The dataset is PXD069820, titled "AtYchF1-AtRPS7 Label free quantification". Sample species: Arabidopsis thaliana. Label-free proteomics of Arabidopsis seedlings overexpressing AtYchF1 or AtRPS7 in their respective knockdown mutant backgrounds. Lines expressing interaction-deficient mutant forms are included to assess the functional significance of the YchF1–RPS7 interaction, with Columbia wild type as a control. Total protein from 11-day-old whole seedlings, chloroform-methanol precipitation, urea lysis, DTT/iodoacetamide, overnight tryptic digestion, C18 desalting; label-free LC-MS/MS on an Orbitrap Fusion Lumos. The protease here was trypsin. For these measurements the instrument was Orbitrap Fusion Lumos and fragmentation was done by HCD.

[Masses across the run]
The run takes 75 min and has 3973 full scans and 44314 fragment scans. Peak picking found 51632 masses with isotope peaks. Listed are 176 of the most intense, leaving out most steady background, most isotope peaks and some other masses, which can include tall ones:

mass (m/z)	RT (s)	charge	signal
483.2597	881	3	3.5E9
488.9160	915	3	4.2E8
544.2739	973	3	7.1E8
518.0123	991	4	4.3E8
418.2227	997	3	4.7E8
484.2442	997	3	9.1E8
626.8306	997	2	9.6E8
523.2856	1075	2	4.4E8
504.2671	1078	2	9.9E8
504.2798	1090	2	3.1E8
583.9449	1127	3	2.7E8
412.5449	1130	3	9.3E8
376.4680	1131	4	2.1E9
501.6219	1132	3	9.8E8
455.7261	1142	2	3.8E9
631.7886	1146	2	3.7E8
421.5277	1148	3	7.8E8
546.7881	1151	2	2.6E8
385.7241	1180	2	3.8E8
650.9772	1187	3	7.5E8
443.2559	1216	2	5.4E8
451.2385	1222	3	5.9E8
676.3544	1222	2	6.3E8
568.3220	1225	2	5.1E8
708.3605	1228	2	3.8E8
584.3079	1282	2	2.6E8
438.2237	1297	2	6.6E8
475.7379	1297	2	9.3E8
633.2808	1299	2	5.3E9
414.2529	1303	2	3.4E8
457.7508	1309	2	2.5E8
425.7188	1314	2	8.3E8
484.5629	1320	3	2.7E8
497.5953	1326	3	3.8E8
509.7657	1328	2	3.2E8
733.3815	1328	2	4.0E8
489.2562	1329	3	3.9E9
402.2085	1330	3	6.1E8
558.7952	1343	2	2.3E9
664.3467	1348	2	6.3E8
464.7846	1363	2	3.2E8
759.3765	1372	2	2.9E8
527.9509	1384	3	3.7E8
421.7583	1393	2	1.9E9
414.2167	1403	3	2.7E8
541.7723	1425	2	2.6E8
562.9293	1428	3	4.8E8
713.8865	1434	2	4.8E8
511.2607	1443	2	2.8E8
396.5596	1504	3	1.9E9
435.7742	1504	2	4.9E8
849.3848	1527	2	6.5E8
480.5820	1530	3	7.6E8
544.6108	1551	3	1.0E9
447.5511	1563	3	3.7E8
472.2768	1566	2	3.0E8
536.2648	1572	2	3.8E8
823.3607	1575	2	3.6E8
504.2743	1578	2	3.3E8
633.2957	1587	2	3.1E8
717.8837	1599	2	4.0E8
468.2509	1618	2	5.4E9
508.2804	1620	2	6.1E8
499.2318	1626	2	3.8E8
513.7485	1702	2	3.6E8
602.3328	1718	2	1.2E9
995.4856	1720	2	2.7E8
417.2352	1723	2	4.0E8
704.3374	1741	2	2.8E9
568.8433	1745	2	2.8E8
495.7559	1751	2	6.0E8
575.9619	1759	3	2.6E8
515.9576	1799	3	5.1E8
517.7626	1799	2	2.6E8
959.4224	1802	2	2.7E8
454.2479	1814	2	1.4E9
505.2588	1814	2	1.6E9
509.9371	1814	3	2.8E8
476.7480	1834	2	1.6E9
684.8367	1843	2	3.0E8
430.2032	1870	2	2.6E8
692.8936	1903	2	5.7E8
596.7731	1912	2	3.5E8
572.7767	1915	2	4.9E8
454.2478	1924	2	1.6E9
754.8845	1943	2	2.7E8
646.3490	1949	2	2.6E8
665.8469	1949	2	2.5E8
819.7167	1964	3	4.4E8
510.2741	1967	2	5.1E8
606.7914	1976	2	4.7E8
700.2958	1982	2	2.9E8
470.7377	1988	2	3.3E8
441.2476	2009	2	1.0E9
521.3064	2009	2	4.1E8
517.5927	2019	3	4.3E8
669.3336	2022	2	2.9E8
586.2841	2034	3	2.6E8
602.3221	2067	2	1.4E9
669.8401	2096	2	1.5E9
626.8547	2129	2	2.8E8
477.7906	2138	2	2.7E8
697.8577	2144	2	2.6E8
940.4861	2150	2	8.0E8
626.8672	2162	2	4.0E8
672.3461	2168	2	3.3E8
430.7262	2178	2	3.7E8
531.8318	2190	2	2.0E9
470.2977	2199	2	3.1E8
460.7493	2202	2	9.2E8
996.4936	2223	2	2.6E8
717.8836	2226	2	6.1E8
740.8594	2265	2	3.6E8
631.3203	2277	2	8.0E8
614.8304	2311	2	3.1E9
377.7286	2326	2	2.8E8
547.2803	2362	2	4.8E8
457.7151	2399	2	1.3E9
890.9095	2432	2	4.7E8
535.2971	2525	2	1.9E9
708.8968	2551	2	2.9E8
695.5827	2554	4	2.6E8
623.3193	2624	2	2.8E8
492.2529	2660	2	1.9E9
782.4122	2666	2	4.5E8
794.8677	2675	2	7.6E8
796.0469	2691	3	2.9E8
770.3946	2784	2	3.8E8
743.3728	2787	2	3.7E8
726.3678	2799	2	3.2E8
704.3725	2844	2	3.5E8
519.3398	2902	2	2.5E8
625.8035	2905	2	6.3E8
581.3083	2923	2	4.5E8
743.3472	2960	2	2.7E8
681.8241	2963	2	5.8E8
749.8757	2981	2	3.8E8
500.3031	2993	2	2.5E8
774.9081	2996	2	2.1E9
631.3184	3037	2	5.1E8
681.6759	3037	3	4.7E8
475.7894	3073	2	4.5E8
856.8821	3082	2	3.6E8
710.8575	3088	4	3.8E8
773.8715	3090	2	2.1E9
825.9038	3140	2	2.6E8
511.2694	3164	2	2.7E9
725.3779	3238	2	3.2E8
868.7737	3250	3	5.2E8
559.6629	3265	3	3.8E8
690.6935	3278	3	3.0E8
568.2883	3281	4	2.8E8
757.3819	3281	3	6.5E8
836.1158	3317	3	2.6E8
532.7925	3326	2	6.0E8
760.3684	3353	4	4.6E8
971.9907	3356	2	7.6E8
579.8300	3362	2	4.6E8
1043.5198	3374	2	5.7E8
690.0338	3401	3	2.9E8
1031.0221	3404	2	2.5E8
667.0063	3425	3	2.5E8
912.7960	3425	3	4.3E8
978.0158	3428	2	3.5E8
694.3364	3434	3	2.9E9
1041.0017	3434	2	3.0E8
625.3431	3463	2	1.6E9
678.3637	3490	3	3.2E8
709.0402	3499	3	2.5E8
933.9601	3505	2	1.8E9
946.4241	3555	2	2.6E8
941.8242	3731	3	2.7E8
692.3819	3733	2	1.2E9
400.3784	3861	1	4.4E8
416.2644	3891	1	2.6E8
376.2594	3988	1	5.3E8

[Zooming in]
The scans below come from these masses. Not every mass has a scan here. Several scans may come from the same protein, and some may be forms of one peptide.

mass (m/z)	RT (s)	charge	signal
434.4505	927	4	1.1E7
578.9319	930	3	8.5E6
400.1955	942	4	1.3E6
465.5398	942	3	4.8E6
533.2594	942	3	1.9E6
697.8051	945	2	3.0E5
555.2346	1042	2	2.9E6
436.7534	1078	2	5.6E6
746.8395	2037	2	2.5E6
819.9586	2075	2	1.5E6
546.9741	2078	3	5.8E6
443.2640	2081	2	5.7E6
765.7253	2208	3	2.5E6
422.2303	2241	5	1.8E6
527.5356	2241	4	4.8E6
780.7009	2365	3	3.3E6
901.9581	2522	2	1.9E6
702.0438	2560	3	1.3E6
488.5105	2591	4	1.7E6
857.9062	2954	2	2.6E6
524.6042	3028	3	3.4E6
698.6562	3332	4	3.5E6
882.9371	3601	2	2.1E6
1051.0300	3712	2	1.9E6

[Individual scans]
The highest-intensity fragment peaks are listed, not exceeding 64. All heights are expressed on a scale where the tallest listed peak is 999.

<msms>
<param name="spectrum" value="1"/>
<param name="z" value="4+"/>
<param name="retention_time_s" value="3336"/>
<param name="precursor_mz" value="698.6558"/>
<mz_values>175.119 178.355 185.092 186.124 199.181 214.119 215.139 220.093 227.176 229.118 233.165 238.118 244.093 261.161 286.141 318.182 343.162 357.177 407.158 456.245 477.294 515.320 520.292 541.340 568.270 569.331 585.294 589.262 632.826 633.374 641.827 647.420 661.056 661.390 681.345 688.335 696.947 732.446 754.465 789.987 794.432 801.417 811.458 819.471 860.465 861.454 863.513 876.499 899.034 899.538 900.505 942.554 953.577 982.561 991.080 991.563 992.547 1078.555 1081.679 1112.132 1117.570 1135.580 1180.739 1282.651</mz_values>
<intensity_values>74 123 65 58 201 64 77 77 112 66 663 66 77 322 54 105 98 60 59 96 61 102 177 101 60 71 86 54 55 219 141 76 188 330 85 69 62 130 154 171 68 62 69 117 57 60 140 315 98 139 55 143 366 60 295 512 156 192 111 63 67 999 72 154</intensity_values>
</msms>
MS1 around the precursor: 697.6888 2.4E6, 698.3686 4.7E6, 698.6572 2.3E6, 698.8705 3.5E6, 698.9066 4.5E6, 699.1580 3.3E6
Ions assigned: y5 = 515.320, y6+++ = 215.139, y9 = 953.577, y9++ = 477.294, y10 = 1081.679, y10++ = 541.340, y11 = 1180.739, y12++ = 647.420, y13++ = 696.947, y14++ = 754.465, y15++ = 789.987, y16++ = 863.513, y17++ = 899.034, y18++ = 942.554, y19++ = 991.080, y19+++ = 661.056, y21++ = 1112.132, b2 = 227.176, b5 = 569.331, b7 = 811.458, y19-NH3++ = 982.561, b6-NH3 = 681.345, b7-NH3 = 794.432, a2 = 199.181, ADV internal = 286.141, ENV internal = 343.162, LEN internal = 357.177, LENV internal = 456.245, PSAFAD internal = 589.262, y19+++ 13C = 661.390, y17++ 13C = 899.538
Suggested sequence: ILENVELPSAFADVIVKPVNKPVTAK (prob. 0.99)
Likely interfering peptide: IFGSDGSVITMLR/2 at m/z 698.37, with y1 = 175.119, b2 = 261.161, b3 = 318.182, y4 = 520.292, y5 = 633.374, y6 = 732.446, y8 = 876.499, y10 = 1078.555, y11 = 1135.580, y12 = 1282.651

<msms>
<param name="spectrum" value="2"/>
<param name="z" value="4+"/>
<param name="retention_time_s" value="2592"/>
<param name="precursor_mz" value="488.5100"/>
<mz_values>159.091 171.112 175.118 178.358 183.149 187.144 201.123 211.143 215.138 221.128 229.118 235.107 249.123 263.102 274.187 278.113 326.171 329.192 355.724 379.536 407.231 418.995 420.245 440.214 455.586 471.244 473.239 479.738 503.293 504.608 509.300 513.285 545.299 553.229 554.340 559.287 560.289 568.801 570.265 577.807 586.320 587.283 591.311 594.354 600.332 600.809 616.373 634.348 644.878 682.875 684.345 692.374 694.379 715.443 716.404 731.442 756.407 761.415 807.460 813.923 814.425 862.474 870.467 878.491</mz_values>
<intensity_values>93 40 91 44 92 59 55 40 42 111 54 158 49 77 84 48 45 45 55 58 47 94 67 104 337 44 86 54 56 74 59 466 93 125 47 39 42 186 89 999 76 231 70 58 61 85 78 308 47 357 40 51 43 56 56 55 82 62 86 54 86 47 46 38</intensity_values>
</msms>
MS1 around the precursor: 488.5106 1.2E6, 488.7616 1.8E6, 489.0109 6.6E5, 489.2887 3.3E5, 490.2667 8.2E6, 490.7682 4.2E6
Ions assigned: y1 = 175.118, y3 = 329.192, y5 = 554.340, y6++ = 355.724, y7++ = 420.245, y8++ = 513.285, y9++ = 577.807, y10++ = 634.348, y11++ = 682.875, y11+++ = 455.586, y12++ = 756.407, y12+++ = 504.608, y13++ = 813.923, y14++ = 870.467, b4 = 440.214, b5 = 587.283, y9-H2O++ = 568.801, a5 = 559.287, PL-CO internal = 183.149, LD-CO internal = 201.123, PL internal = 211.143, LD internal = 229.118, DF-CO internal = 235.107, DF internal = 263.102, PLD internal = 326.171, PLDF internal = 473.239, immonium W = 159.091, y13++ 13C = 814.425
Suggested sequence: NPLDFPIEWERPKPGR (prob. 0.99)

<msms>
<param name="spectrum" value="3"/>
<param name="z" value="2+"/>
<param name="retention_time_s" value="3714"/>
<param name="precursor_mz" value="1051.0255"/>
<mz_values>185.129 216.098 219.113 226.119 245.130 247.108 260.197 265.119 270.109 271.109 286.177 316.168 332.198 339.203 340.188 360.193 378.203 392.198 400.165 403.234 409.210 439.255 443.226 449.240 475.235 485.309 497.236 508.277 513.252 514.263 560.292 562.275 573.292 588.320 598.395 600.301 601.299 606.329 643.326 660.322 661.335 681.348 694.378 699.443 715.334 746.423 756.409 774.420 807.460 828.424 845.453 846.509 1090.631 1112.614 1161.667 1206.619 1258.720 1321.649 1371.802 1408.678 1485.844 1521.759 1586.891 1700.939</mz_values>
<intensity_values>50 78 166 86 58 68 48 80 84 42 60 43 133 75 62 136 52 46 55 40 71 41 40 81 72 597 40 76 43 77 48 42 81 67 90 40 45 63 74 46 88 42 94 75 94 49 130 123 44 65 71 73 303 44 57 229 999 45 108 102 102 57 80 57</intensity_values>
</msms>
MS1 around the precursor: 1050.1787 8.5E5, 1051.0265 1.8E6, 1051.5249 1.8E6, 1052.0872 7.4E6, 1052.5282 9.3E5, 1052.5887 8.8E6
Ions assigned: y3 = 409.210, y4 = 508.277, y6 = 694.378, y7 = 807.460, y11 = 1206.619, y12 = 1321.649, y13 = 1408.678, y14 = 1521.759, b2 = 265.119, b3 = 378.203, b4 = 449.240, b2-H2O = 247.108, b3-H2O = 360.193, b5-H2O = 562.275
Suggested sequence: YTIAMLSDPC(+57.02)AALSVVFDK (prob. 0.99)

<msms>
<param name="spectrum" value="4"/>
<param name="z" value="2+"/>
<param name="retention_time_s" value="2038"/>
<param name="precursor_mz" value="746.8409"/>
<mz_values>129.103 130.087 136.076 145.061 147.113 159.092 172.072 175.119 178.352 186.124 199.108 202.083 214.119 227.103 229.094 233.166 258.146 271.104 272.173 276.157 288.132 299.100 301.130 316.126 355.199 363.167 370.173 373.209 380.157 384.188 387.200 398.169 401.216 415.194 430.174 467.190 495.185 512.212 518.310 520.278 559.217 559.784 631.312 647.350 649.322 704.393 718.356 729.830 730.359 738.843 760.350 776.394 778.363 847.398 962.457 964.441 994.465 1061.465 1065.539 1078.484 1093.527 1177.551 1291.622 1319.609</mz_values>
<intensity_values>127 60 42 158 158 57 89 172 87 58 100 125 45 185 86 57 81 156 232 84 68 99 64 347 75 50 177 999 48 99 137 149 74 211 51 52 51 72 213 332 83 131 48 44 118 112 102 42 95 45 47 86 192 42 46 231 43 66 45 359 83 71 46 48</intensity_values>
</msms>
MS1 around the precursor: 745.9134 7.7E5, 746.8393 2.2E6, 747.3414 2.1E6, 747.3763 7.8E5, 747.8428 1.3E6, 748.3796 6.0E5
Ions assigned: y1 = 147.113, y2 = 276.157, y3 = 373.209, y4 = 520.278, y5 = 649.322, y6 = 778.363, y7 = 964.441, y8 = 1078.484, y9 = 1177.551, b2 = 145.061, b3 = 202.083, b4 = 316.126, b5 = 415.194, y1-H2O = 129.103, y1-NH3 = 130.087, y2-H2O = 258.146, y3-H2O = 355.199, y5-H2O = 631.312, y6-H2O = 760.350, y8-NH3 = 1061.465, b4-NH3 = 299.100, b5-NH3 = 398.169, b6-NH3 = 512.212, a4 = 288.132, a5 = 387.200, GN internal = 172.072, NV-CO internal = 186.124, PE-CO internal = 199.108, NV internal = 214.119, PE internal = 227.103, GGN internal = 229.094, NW internal = 301.130, NWE internal = 430.174, NWEE internal = 559.217, immonium W = 159.092
Suggested sequence: SGGNVNWEEFPEK (prob. 0.99)

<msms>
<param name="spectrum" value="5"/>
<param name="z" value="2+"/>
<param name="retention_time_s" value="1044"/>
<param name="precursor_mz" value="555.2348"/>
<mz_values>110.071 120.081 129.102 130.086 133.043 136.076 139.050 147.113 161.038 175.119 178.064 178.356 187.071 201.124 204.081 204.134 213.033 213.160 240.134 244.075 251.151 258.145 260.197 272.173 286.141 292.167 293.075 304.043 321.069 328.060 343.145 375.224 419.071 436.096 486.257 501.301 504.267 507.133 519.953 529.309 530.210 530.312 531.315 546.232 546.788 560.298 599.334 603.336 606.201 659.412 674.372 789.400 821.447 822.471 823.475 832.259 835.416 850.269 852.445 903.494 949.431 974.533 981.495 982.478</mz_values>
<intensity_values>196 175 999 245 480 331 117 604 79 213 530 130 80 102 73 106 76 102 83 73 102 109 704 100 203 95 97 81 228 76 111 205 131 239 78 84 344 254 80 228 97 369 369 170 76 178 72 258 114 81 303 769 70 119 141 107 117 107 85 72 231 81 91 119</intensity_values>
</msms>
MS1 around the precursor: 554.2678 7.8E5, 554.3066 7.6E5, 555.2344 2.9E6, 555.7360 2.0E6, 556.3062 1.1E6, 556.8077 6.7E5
Ions assigned: y1 = 147.113, y2 = 260.197, y3 = 375.224, y4 = 504.267, y5 = 603.336, y6 = 674.372, y7 = 789.400, y8 = 949.431, b2 = 321.069, b3 = 436.096, b4 = 507.133, b5 = 606.201, b7 = 850.269, y1-H2O = 129.102, y1-NH3 = 130.086, y4-H2O = 486.257, b7-H2O = 832.259, a1 = 133.043, a2 = 293.075, prec-H2O++ = 546.232, DA internal = 187.071, DAV internal = 286.141
Suggested sequence: C(+57.02)C(+57.02)DAVEDIK (prob. 0.99)

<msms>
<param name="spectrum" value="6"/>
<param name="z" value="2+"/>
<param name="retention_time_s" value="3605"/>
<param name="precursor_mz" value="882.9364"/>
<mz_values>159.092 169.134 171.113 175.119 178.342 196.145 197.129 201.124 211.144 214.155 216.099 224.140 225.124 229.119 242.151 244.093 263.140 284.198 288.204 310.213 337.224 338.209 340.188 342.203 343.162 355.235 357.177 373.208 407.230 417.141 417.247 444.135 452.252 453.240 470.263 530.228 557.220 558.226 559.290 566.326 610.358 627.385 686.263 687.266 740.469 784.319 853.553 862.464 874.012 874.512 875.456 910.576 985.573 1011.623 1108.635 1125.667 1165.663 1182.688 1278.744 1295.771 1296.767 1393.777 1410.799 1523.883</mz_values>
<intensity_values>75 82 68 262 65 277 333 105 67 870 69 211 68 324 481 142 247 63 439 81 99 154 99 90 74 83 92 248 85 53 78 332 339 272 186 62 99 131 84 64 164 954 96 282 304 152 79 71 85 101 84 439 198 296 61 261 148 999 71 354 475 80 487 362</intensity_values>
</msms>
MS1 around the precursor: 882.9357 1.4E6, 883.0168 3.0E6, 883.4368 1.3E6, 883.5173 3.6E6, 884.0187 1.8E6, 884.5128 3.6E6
Ions assigned: no ion series assigned
Suggested sequence: no peptide assigned
A peptide near this m/z would explain some peaks: QIIDLGNTGLLPLEIR/2 at m/z 883.02, with y1 = 175.119, b2 = 242.151, y2 = 288.204, b3 = 355.235, y3 = 417.247, b4 = 470.263, y5 = 627.385, y6 = 740.469, y7 = 853.553, y8 = 910.576, y9 = 1011.623, y10 = 1125.667, y11 = 1182.688, y12 = 1295.771, y13 = 1410.799, y14 = 1523.883

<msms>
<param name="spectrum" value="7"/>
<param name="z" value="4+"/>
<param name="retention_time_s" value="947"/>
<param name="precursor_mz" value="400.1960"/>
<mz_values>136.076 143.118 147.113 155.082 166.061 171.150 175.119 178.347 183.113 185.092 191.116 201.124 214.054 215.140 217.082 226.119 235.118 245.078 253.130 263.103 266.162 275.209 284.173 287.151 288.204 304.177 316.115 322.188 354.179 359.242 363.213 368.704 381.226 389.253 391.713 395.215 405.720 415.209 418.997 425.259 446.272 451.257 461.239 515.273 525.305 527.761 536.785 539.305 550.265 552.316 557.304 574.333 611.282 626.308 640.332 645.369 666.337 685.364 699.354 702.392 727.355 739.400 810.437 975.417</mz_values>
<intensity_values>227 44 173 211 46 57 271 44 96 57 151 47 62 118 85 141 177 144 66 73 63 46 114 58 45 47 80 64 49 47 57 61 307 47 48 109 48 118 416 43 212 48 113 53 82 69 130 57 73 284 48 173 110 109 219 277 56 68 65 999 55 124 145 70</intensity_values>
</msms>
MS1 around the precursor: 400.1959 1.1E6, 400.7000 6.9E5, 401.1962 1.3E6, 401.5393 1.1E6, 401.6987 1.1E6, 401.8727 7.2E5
Ions assigned: y1 = 147.113, y2 = 284.173, y3 = 381.226, y3++ = 191.116, y5 = 611.282, y2-H2O = 266.162, y3-H2O = 363.213, a2 = 215.140
Suggested sequence: IEFRPNTEDDPHK (prob. 0.90)

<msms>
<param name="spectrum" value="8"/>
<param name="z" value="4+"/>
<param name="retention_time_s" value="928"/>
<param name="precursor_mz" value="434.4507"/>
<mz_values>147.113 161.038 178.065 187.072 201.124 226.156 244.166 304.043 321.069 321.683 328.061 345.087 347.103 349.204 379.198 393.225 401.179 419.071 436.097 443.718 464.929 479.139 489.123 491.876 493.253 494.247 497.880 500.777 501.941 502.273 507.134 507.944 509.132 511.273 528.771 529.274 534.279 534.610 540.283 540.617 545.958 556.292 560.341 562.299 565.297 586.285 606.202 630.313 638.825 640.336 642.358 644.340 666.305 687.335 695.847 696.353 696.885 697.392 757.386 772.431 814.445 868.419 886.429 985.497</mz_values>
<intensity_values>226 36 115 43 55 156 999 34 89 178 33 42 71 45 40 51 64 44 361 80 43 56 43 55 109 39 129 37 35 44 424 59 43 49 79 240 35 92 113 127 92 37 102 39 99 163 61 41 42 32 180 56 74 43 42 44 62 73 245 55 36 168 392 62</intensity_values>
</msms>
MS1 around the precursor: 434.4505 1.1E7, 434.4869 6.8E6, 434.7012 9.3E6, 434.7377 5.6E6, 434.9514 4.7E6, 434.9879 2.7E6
Relative to scan 5, the neutral mass is about 625.32 Da heavier. The peaks in common include scan 5's b2, b3, b4, b5 and y1.
Ions assigned: y1 = 147.113, y2 = 244.166, y5 = 644.340, y6 = 772.431, y8++ = 500.777, y9++ = 565.297, b2 = 321.069, b3 = 436.097, b4 = 507.134, b5 = 606.202, b12+++ = 497.880, y2-H2O = 226.156, y9-H2O++ = 556.292, b4-H2O = 489.123, a4 = 479.139, C(+57.02)DA internal = 347.103, ERD internal = 401.179, KERD internal = 529.274
Suggested sequence: C(+57.02)C(+57.02)DAVEDIKERDPK (prob. 0.99)

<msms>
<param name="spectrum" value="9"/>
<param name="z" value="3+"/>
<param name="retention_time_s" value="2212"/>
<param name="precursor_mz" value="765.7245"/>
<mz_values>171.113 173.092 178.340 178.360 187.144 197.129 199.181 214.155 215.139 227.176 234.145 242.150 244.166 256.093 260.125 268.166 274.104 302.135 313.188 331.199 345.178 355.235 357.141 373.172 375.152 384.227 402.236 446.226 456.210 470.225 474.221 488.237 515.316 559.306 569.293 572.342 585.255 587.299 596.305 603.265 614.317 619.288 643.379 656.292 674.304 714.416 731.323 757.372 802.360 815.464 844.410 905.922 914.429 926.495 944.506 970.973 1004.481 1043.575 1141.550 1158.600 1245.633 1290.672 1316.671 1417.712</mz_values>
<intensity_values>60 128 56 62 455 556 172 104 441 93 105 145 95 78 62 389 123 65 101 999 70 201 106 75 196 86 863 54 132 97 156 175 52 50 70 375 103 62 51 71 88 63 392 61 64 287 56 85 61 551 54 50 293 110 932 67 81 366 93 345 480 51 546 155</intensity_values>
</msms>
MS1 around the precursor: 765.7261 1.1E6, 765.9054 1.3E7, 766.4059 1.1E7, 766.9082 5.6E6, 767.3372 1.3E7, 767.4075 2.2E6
Ions assigned: y2 = 244.166, y5 = 619.288, y9 = 1004.481, y10 = 1141.550, y16++ = 914.429, y17++ = 970.973, b2 = 227.176, b3 = 355.235, y16-NH3++ = 905.922, a2 = 199.181
Suggested sequence: LIQLPTSC(+57.02)QLHNASITNC(+57.02)PK (prob. 0.90)
Likely interfering peptide: ITASDVETAAGIAPSK/2 at m/z 765.91, with b2 = 215.139, y2 = 234.145, y3 = 331.199, y4 = 402.236, b5 = 488.237, y5 = 515.316, y6 = 572.342, y7 = 643.379, y8 = 714.416, y9 = 815.464, y10 = 944.506, y11 = 1043.575, y12 = 1158.600, y13 = 1245.633, y14 = 1316.671, y15 = 1417.712

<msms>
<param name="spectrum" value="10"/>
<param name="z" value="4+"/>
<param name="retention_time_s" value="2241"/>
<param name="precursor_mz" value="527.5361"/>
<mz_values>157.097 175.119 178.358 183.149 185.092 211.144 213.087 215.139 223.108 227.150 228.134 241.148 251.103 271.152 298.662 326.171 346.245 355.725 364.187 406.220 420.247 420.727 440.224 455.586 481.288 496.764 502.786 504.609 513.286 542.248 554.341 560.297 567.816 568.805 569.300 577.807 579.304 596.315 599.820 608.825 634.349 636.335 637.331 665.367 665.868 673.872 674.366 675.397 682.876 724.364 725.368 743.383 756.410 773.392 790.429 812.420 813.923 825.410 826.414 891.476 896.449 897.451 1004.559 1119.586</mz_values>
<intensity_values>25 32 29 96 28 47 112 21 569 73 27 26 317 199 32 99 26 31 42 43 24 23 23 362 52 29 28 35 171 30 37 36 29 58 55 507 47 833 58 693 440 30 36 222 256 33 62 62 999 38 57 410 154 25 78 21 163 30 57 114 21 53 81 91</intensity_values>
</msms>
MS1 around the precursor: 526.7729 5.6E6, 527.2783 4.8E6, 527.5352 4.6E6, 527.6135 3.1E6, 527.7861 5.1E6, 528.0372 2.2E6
Against scan 2, the neutral mass is about 156.10 Da heavier. Shared peaks include scan 2's y8++, y9++, y10++, y11++, y11+++, y12++, y12+++ and y13++. Shifted by that mass: scan 2's b4 to 596.315 (b5 here), b5 to 743.383 (b6 here).
Ions assigned: y1 = 175.119, y5 = 554.341, y6++ = 355.725, y7++ = 420.247, y8++ = 513.286, y9++ = 577.807, y10++ = 634.349, y11++ = 682.876, y11+++ = 455.586, y12++ = 756.410, y12+++ = 504.609, y13++ = 813.923, b2 = 271.152, b4 = 481.288, b4++ = 241.148, b5 = 596.315, b5++ = 298.662, b6 = 743.383, b7++ = 420.727, y9-H2O++ = 568.805, y9-NH3++ = 569.300, y11-H2O++ = 673.872, y11-NH3++ = 674.366, b6-H2O = 725.368, PL-CO internal = 183.149, PL internal = 211.144, PLD internal = 326.171
Suggested sequence: RNPLDFPIEWERPKPGR (prob. 0.99)

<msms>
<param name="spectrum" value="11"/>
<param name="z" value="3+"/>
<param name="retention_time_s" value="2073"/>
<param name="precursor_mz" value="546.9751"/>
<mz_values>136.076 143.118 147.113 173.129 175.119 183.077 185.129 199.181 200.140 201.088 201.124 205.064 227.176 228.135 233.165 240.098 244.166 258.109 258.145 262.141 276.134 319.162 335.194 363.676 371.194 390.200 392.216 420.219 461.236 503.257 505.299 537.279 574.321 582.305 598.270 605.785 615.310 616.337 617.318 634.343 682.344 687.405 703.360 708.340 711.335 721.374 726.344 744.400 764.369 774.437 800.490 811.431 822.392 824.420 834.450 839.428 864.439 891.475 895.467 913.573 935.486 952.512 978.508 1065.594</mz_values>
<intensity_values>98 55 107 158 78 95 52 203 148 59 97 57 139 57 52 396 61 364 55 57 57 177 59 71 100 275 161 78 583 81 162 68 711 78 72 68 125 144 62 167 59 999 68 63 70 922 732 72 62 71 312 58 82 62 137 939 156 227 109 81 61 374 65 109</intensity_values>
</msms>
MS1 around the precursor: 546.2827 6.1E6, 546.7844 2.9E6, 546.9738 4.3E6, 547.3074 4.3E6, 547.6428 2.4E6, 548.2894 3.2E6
Ions assigned: y1 = 147.113, y2 = 262.141, y3 = 319.162, y4 = 390.200, y5 = 461.236, y6 = 574.321, y7 = 687.405, y8 = 800.490, y9 = 913.573, b7 = 726.344, b7++ = 363.676, b8 = 839.428, b8++ = 420.219, b9 = 952.512, b10 = 1065.594, b9-NH3 = 935.486, a8 = 811.431, AE-H2O internal = 183.077, LA internal = 185.129, LI-CO internal = 199.181, AE internal = 201.088, LI internal = 227.176
Suggested sequence: KPAEDGQLIILAAGDK (prob. 0.99)

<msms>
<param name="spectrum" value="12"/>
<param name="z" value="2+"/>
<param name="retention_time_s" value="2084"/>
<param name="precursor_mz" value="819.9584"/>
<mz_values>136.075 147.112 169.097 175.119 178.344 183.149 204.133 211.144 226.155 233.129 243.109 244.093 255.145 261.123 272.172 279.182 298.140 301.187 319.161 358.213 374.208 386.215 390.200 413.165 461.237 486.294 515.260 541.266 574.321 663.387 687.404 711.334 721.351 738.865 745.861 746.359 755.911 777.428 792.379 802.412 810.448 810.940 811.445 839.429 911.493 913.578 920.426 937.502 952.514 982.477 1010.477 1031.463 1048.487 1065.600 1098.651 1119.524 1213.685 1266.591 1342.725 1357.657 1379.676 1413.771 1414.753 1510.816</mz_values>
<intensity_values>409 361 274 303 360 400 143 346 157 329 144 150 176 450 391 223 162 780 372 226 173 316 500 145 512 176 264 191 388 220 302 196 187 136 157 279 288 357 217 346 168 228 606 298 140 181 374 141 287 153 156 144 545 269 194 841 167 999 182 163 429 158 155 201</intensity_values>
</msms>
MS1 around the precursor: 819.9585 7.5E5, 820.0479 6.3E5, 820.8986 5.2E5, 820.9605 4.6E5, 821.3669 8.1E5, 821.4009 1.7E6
Same neutral mass as scan 11, in a different charge state and at about the same time. Shared peaks include that scan's b10, y1, y3, y4, y5, y6, y7 and y9.
Ions assigned: y1 = 147.112, y3 = 319.161, y4 = 390.200, y5 = 461.237, y6 = 574.321, y7 = 687.404, y9 = 913.578, y11 = 1098.651, y12 = 1213.685, y13 = 1342.725, y14 = 1413.771, y15 = 1510.816, y15++ = 755.911, b2 = 226.155, b5 = 541.266, b8 = 839.429, b9 = 952.514, b10 = 1065.600, b3-H2O = 279.182, prec-NH3++ = 811.445, AGD internal = 244.093, PAE internal = 298.140, PAED internal = 413.165
Suggested sequence: KPAEDGQLIILAAGDK (prob. 0.99)

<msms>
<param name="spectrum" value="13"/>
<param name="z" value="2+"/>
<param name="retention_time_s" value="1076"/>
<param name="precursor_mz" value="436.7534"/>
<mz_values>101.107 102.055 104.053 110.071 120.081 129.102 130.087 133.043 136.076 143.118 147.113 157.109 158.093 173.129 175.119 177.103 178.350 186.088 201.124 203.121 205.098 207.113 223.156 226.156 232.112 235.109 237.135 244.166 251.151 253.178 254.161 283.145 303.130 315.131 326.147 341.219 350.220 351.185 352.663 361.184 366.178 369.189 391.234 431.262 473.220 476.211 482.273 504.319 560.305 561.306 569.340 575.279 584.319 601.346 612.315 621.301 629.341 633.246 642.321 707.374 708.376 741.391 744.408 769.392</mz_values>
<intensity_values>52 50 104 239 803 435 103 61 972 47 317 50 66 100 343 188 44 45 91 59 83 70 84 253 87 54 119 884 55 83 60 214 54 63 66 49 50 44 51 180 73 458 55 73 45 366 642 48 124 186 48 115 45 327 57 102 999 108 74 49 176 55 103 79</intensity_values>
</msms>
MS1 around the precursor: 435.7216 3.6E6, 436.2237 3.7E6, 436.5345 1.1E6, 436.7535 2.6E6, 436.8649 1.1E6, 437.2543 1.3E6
Ions assigned: y1 = 147.113, y2 = 244.166, y3 = 391.234, y4 = 504.319, b2 = 254.161, b3 = 369.189, b4 = 482.273, b5 = 629.341, y1-H2O = 129.102, y1-NH3 = 130.087, y2-H2O = 226.156, b2-NH3 = 237.135, b5-NH3 = 612.315, a5 = 601.346, immonium K = 101.107, immonium F = 120.081
Suggested sequence: RPDIFPK (prob. 0.98)

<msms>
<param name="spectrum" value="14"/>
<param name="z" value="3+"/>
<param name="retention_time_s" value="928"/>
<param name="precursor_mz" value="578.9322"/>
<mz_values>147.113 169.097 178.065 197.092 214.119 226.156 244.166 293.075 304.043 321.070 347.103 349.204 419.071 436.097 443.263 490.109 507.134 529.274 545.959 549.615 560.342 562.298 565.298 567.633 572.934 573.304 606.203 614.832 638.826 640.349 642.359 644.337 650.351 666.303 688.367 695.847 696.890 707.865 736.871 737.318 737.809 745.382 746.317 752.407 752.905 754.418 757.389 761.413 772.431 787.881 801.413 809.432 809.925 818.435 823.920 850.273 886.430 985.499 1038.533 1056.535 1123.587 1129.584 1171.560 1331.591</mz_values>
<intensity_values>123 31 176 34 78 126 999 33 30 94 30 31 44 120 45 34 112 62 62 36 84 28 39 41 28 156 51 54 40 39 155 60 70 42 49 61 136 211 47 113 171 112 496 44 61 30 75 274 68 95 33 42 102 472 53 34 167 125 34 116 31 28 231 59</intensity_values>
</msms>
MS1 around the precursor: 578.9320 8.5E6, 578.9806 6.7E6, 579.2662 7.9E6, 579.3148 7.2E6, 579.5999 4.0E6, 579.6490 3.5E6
Same neutral mass as scan 8, in a different charge state and at about the same time. The peaks in common include scan 8's b3, b4, b5, y1, y2, y5, y6 and y9++.
Ions assigned: y1 = 147.113, y2 = 244.166, y5 = 644.337, y6 = 772.431, y7++ = 443.263, y9 = 1129.584, y9++ = 565.298, y10++ = 614.832, y11++ = 650.351, y12++ = 707.865, y13++ = 787.881, b2 = 321.070, b3 = 436.097, b4 = 507.134, b5 = 606.203, b7 = 850.273, b12++ = 746.317, y2-H2O = 226.156, y6-H2O = 754.418, b12-H2O++ = 737.318, b12-NH3++ = 737.809, a2 = 293.075, prec-H2O+++ = 572.934, C(+57.02)DA internal = 347.103, KERD internal = 529.274
Suggested sequence: C(+57.02)C(+57.02)DAVEDIKERDPK (prob. 0.99)

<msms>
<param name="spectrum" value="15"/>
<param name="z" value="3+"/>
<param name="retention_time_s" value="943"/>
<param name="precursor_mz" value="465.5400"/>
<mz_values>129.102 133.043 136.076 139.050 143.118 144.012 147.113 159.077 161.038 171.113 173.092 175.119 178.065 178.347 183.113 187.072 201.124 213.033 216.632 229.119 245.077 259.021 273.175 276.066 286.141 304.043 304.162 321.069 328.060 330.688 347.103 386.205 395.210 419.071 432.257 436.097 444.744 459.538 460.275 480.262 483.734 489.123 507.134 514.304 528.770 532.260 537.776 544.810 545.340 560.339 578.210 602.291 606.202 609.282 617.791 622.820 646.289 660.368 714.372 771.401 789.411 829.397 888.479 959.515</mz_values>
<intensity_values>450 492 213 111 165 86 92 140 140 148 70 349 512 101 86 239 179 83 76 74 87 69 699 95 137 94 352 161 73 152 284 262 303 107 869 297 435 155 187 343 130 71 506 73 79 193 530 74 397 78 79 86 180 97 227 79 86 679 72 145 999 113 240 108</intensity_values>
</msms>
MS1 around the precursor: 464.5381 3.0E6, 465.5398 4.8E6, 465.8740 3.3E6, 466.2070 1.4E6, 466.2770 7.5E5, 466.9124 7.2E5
Compared with scan 5, the neutral mass is about 285.14 Da heavier. Shared peaks include that scan's b2, b3, b4 and b5. Shifted by that mass: that scan's y1 to 432.257 (y3 here), y2 to 545.340 (y4 here), y3 to 660.368 (y5 here), y4 to 789.411 (y6 here), y5 to 888.479 (y7 here).
Ions assigned: y1 = 175.119, y2 = 304.162, y3 = 432.257, y3++ = 216.632, y4 = 545.340, y4++ = 273.175, y5 = 660.368, y5++ = 330.688, y6 = 789.411, y6++ = 395.210, y7 = 888.479, y7++ = 444.744, y8 = 959.515, y8++ = 480.262, y9++ = 537.776, y10++ = 617.791, b2 = 321.069, b3 = 436.097, b4 = 507.134, b5 = 606.202, y6-H2O = 771.401, y6-H2O++ = 386.205, y9-H2O++ = 528.770, y10-NH3++ = 609.282, b4-H2O = 489.123, a1 = 133.043, a5 = 578.210, prec-H2O+++ = 459.538, AV-CO internal = 143.118, DA-CO internal = 159.077, AV internal = 171.113, DA internal = 187.072, VE-CO internal = 201.124, VE internal = 229.119, ED internal = 245.077, C(+57.02)D internal = 276.066, DAV internal = 286.141, C(+57.02)DA internal = 347.103
Suggested sequence: C(+57.02)C(+57.02)DAVEDIKER (prob. 0.99)

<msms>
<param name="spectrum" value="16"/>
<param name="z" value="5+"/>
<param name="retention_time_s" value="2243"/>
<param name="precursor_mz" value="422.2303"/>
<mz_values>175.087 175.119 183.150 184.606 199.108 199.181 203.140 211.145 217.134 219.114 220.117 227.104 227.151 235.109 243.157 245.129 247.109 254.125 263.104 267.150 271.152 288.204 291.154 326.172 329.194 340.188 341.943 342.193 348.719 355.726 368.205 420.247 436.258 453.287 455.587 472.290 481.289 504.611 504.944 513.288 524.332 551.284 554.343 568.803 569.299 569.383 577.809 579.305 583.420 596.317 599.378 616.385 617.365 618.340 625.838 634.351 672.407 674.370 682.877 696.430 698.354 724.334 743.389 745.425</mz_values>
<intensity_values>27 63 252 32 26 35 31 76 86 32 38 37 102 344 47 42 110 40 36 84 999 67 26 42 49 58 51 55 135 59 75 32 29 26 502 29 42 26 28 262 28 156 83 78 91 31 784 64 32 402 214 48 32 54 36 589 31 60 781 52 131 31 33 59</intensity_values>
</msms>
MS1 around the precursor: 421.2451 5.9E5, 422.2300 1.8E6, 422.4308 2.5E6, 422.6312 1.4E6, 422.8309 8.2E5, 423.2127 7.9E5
The same neutral mass as scan 10, at another charge and at about the same time. Recurring here: scan 10's y6++, y7++, y8++, y9++, y10++, y11++, y11+++ and y12+++.
Ions assigned: y1 = 175.119, y3 = 329.194, y5 = 554.343, y6++ = 355.726, y7++ = 420.247, y8++ = 513.288, y9++ = 577.809, y10++ = 634.351, y11++ = 682.877, y11+++ = 455.587, y12+++ = 504.611, b2 = 271.152, b3 = 368.205, b3++ = 184.606, b4 = 481.289, b5 = 596.317, b6 = 743.389, y9-H2O++ = 568.803, y9-NH3++ = 569.299, y10-NH3++ = 625.838, y11-NH3++ = 674.370, b2-NH3 = 254.125, a2 = 243.157, PL-CO internal = 183.150, PL internal = 211.145, FP-CO internal = 217.134, DF-CO internal = 235.109, FP internal = 245.129, DF internal = 263.104, PLD internal = 326.172, PIE internal = 340.188, y12+++ 13C = 504.944
Suggested sequence: RNPLDFPIEWERPKPGR (prob. 0.99)

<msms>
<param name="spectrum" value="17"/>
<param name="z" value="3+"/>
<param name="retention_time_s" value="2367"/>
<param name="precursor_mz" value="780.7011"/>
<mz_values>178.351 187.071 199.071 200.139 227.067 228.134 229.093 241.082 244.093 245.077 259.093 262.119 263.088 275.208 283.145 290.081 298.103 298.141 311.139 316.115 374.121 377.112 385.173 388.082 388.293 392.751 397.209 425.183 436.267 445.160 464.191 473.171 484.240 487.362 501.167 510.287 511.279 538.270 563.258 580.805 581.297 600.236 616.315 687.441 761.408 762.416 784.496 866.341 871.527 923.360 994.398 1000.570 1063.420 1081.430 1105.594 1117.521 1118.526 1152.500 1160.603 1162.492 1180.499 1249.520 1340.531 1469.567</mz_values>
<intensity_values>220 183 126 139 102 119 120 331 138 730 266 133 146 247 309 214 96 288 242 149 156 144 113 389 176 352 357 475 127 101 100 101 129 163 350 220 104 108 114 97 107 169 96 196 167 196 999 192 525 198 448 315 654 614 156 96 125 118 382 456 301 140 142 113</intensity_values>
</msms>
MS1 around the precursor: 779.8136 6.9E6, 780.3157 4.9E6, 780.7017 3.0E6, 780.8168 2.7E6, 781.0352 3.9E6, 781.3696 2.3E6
Ions assigned: y2 = 275.208, y3 = 388.293, y4 = 487.362, y6 = 687.441, y7 = 784.496, y7++ = 392.751, y8 = 871.527, y8++ = 436.267, y9 = 1000.570, y10 = 1160.603, y10++ = 580.805, b3 = 388.082, b4 = 501.167, b5 = 600.236, b7 = 866.341, b8 = 923.360, b9 = 994.398, b10 = 1081.430, b11 = 1180.499, b12 = 1340.531, b13 = 1469.567, b10-H2O = 1063.420, b11-H2O = 1162.492, a4 = 473.171, a11 = 1152.500, DE-H2O internal = 227.067, DE internal = 245.077, C(+57.02)E internal = 290.081, PAE internal = 298.141, C(+57.02)ES internal = 377.112, ESPA internal = 385.173, PAEV internal = 397.209
Suggested sequence: C(+39.99)DELVEHGASVC(+57.02)ESPAEVIKK (prob. 0.70)

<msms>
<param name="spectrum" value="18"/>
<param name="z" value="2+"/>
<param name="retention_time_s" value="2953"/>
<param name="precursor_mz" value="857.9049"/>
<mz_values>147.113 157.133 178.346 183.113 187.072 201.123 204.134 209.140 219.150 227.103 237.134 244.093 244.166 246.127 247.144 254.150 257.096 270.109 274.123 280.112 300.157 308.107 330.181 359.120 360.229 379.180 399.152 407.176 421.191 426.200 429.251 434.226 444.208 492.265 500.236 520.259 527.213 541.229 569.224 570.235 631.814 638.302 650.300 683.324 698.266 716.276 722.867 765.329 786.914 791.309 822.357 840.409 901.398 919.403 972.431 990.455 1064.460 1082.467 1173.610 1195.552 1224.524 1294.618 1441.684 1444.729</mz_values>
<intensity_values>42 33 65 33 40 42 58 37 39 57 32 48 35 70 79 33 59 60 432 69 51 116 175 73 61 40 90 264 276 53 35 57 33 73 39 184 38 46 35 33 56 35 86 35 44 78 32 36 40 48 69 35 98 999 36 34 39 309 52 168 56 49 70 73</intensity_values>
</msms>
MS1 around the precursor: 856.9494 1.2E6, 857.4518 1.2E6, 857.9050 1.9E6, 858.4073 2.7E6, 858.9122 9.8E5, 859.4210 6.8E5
Ions assigned: y1 = 147.113, y2 = 204.134, y4 = 434.226, y6 = 650.300, y7 = 765.329, y8 = 822.357, y9 = 919.403, y10 = 1082.467, y11 = 1195.552, y12 = 1294.618, y13 = 1441.684, b2 = 274.123, b3 = 421.191, b4 = 520.259, y9-H2O = 901.398, y10-H2O = 1064.460, a2 = 246.127, a4 = 492.265, EG internal = 187.072, FV-CO internal = 219.150, FV internal = 247.144, PGD internal = 270.109, C(+57.02)F-CO internal = 280.112, C(+57.02)F internal = 308.107, FVL internal = 360.229, PGDE internal = 399.152, C(+57.02)FV internal = 407.176
Suggested sequence: IC(+57.02)FVLYPGDESTEGK (prob. 0.99)

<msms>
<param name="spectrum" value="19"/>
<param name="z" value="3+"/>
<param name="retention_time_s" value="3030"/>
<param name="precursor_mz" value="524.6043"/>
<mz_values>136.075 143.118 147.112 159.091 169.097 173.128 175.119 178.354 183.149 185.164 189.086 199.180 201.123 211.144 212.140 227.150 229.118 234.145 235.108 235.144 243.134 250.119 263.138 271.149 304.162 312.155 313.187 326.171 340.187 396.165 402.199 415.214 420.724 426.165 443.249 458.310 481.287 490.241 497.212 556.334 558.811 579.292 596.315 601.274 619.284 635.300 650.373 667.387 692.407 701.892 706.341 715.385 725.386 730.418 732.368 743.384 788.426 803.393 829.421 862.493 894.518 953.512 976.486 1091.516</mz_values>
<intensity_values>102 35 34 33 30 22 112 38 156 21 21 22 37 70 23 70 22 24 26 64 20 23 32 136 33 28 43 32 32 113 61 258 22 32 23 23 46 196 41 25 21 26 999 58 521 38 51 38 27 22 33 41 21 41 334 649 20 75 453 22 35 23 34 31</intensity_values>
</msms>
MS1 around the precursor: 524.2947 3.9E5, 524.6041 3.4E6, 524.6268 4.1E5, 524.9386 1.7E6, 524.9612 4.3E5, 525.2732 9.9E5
Against scan 16, this peptide measures about 535.32 Da lighter. Shared peaks include scan 16's b2, b4, b5, b6 and y1. Moved by the same mass, divided by the ion's charge: scan 16's y11++ to 415.214 (y6++ here).
Ions assigned: y1 = 175.119, y2 = 304.162, y3 = 490.241, y4 = 619.284, y5 = 732.368, y6 = 829.421, y6++ = 415.214, y7 = 976.486, y8 = 1091.516, b2 = 271.149, b4 = 481.287, b5 = 596.315, b6 = 743.384, b7++ = 420.724, b8 = 953.512, y4-H2O = 601.274, b5-NH3 = 579.292, a6 = 715.385, PL-CO internal = 183.149, LD-CO internal = 201.123, PL internal = 211.144, LD internal = 229.118, IE internal = 243.134, PLD internal = 326.171, PIE internal = 340.187, immonium W = 159.091
Suggested sequence: RNPLDFPIEWER (prob. 0.99)

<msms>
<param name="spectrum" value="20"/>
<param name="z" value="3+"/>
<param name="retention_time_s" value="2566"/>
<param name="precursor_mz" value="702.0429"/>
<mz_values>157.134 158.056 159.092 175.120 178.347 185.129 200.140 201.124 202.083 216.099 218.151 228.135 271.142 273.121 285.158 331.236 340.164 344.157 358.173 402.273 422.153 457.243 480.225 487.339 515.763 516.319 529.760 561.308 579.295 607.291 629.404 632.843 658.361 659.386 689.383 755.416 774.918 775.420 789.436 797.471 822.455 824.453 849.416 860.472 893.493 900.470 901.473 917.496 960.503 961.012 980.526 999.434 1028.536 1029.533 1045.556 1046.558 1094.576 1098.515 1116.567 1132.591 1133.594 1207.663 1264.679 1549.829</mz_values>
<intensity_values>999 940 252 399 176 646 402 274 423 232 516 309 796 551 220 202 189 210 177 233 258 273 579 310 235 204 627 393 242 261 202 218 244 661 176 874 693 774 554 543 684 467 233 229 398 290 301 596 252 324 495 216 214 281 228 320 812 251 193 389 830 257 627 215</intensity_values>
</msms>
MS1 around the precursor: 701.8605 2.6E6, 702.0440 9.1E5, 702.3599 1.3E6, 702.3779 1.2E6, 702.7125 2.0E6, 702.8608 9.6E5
Ions assigned: y1 = 175.120, y4 = 487.339, y6 = 659.386, y7 = 822.455, y8 = 893.493, y9 = 980.526, y10 = 1094.576, y11 = 1207.663, y12 = 1264.679, y12++ = 632.843, y13++ = 689.383, y15++ = 774.918, y16++ = 824.453, y19++ = 960.503, b2 = 185.129, b5 = 457.243, y3-NH3++ = 200.140, a2 = 157.134, AVG internal = 228.135, VGN internal = 271.142, SNA internal = 273.121, NAV internal = 285.158, y15++ 13C = 775.420, y19++ 13C = 961.012
Suggested sequence: ALSNAVGNLGLNSAYGDALKR (prob. 0.99)

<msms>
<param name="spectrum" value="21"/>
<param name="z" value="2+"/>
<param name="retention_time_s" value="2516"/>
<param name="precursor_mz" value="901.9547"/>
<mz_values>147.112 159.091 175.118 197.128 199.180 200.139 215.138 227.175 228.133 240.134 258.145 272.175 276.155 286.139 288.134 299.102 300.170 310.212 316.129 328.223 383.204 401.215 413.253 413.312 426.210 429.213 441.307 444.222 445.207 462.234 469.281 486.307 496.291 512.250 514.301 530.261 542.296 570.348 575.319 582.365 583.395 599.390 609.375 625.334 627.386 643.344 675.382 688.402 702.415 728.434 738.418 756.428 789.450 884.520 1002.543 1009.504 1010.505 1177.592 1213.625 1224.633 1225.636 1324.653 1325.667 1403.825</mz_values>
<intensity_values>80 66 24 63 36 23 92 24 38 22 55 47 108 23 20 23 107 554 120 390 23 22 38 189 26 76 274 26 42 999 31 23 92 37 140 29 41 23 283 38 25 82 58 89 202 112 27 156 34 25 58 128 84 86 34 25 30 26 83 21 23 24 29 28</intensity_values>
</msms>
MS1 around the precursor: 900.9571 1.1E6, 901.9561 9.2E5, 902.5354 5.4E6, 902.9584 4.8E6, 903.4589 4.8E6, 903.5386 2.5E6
Ions assigned: y1 = 147.112, y6 = 675.382, y9 = 1002.543, y11 = 1213.625, y4-NH3 = 441.307
Suggested sequence: AIGC(+57.02)TSPNPMVGC(+57.02)VIVK (prob. 0.90)

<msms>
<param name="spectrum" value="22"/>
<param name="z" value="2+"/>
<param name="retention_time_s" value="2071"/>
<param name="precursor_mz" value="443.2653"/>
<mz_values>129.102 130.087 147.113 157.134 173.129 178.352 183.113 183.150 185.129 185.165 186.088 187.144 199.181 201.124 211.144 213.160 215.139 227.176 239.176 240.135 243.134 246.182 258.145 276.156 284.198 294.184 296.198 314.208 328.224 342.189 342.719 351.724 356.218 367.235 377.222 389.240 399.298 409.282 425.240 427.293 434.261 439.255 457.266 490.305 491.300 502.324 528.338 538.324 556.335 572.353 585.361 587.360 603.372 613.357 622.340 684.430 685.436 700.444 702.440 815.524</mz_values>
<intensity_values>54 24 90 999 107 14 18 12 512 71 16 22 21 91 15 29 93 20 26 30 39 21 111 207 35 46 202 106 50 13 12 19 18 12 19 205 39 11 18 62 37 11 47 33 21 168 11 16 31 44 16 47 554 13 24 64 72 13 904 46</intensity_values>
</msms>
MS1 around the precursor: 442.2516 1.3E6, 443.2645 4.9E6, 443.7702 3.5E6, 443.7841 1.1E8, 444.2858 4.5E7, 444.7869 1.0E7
Ions assigned: y1 = 147.113, y2 = 246.182, y3 = 377.222, y4 = 490.305, y5 = 587.360, y5++ = 294.184, y6 = 700.444, b2 = 186.088, y1-H2O = 129.102, y1-NH3 = 130.087, b5-H2O = 491.300, b6-H2O = 622.340, prec-H2O++ = 434.261
Suggested sequence: QGLPLMVK (prob. 0.90)
Likely interfering peptide: ALVTLIEK/2 at m/z 443.78, with b2 = 185.129, y2 = 276.156, b3 = 284.198, y3 = 389.240, y4 = 502.324, y5 = 603.372, y6 = 702.440, y7 = 815.524

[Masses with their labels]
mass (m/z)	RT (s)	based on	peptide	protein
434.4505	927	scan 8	C(+57.02)C(+57.02)DAVEDIKERDPK	LTPG1
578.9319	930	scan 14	C(+57.02)C(+57.02)DAVEDIKERDPK	LTPG1
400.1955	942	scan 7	IEFRPNTEDDPHK	UXS2 (or a close relative)
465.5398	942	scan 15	C(+57.02)C(+57.02)DAVEDIKER	LTPG1
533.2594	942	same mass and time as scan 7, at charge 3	IEFRPNTEDDPHK	UXS2 (or a close relative)
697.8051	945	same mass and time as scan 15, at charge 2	C(+57.02)C(+57.02)DAVEDIKER	LTPG1
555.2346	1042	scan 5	C(+57.02)C(+57.02)DAVEDIK	LTPG1
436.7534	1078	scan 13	RPDIFPK	hypothetical protein (A0A654FBL9)
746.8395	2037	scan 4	SGGNVNWEEFPEK	PHS1
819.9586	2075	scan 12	KPAEDGQLIILAAGDK	GLYR1
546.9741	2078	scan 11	KPAEDGQLIILAAGDK	GLYR1
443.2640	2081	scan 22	QGLPLMVK	UXS2 (or a close relative)
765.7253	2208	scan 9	LIQLPTSC(+57.02)QLHNASITNC(+57.02)PK	LTPG1
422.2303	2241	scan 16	RNPLDFPIEWERPKPGR	hypothetical protein (A0A654FBL9)
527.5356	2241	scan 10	RNPLDFPIEWERPKPGR	hypothetical protein (A0A654FBL9)
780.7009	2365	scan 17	C(+39.99)DELVEHGASVC(+57.02)ESPAEVIKK (uncertain)	GLYR1, if the peptide is right
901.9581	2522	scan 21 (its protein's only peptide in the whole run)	AIGC(+57.02)TSPNPMVGC(+57.02)VIVK	PYRD (rests on one peptide)
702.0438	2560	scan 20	ALSNAVGNLGLNSAYGDALKR	PHS1
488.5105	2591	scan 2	NPLDFPIEWERPKPGR	hypothetical protein (A0A654FBL9)
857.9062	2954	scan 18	IC(+57.02)FVLYPGDESTEGK	PHS1
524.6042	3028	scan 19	RNPLDFPIEWER	hypothetical protein (A0A654FBL9)
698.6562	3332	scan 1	ILENVELPSAFADVIVKPVNKPVTAK	PHS1
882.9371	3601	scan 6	no label	-
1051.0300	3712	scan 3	YTIAMLSDPC(+57.02)AALSVVFDK	GLYR1

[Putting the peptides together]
- Scans 1, 4, 18 and 20: 4 peptides of Alpha-glucan phosphorylase 1 (PHS1, Q9LIB2). These scans cover residues 163-183, 346-360, 386-398 and 501-526 of its 962 residues.
- Scans 2, 10, 13, 16 and 19: 4 peptides of hypothetical protein (AN1_LOCUS13924, A0A654FBL9). These scans cover residues 79-102 of its 149 residues.
- Scans 3, 11 and 12: 2 peptides of Glyoxylate/succinic semialdehyde reductase 1 (GLYR1, Q9LSV0). These scans cover residues 59-77 and 125-140 of its 289 residues. Scan 17 may belong here too.
- Scans 5, 8, 9, 14 and 15: 4 peptides of Non-specific lipid transfer protein GPI-anchored 1 (LTPG1, Q9C7F7). These scans cover residues 60-73 and 99-118 of its 193 residues.
- Scans 7 and 22: 2 peptides of UDP-glucuronic acid decarboxylase 2 (UXS2, Q9LZI2). These scans cover residues 378-390 and 412-419 of its 445 residues. Each could also come from a close relative.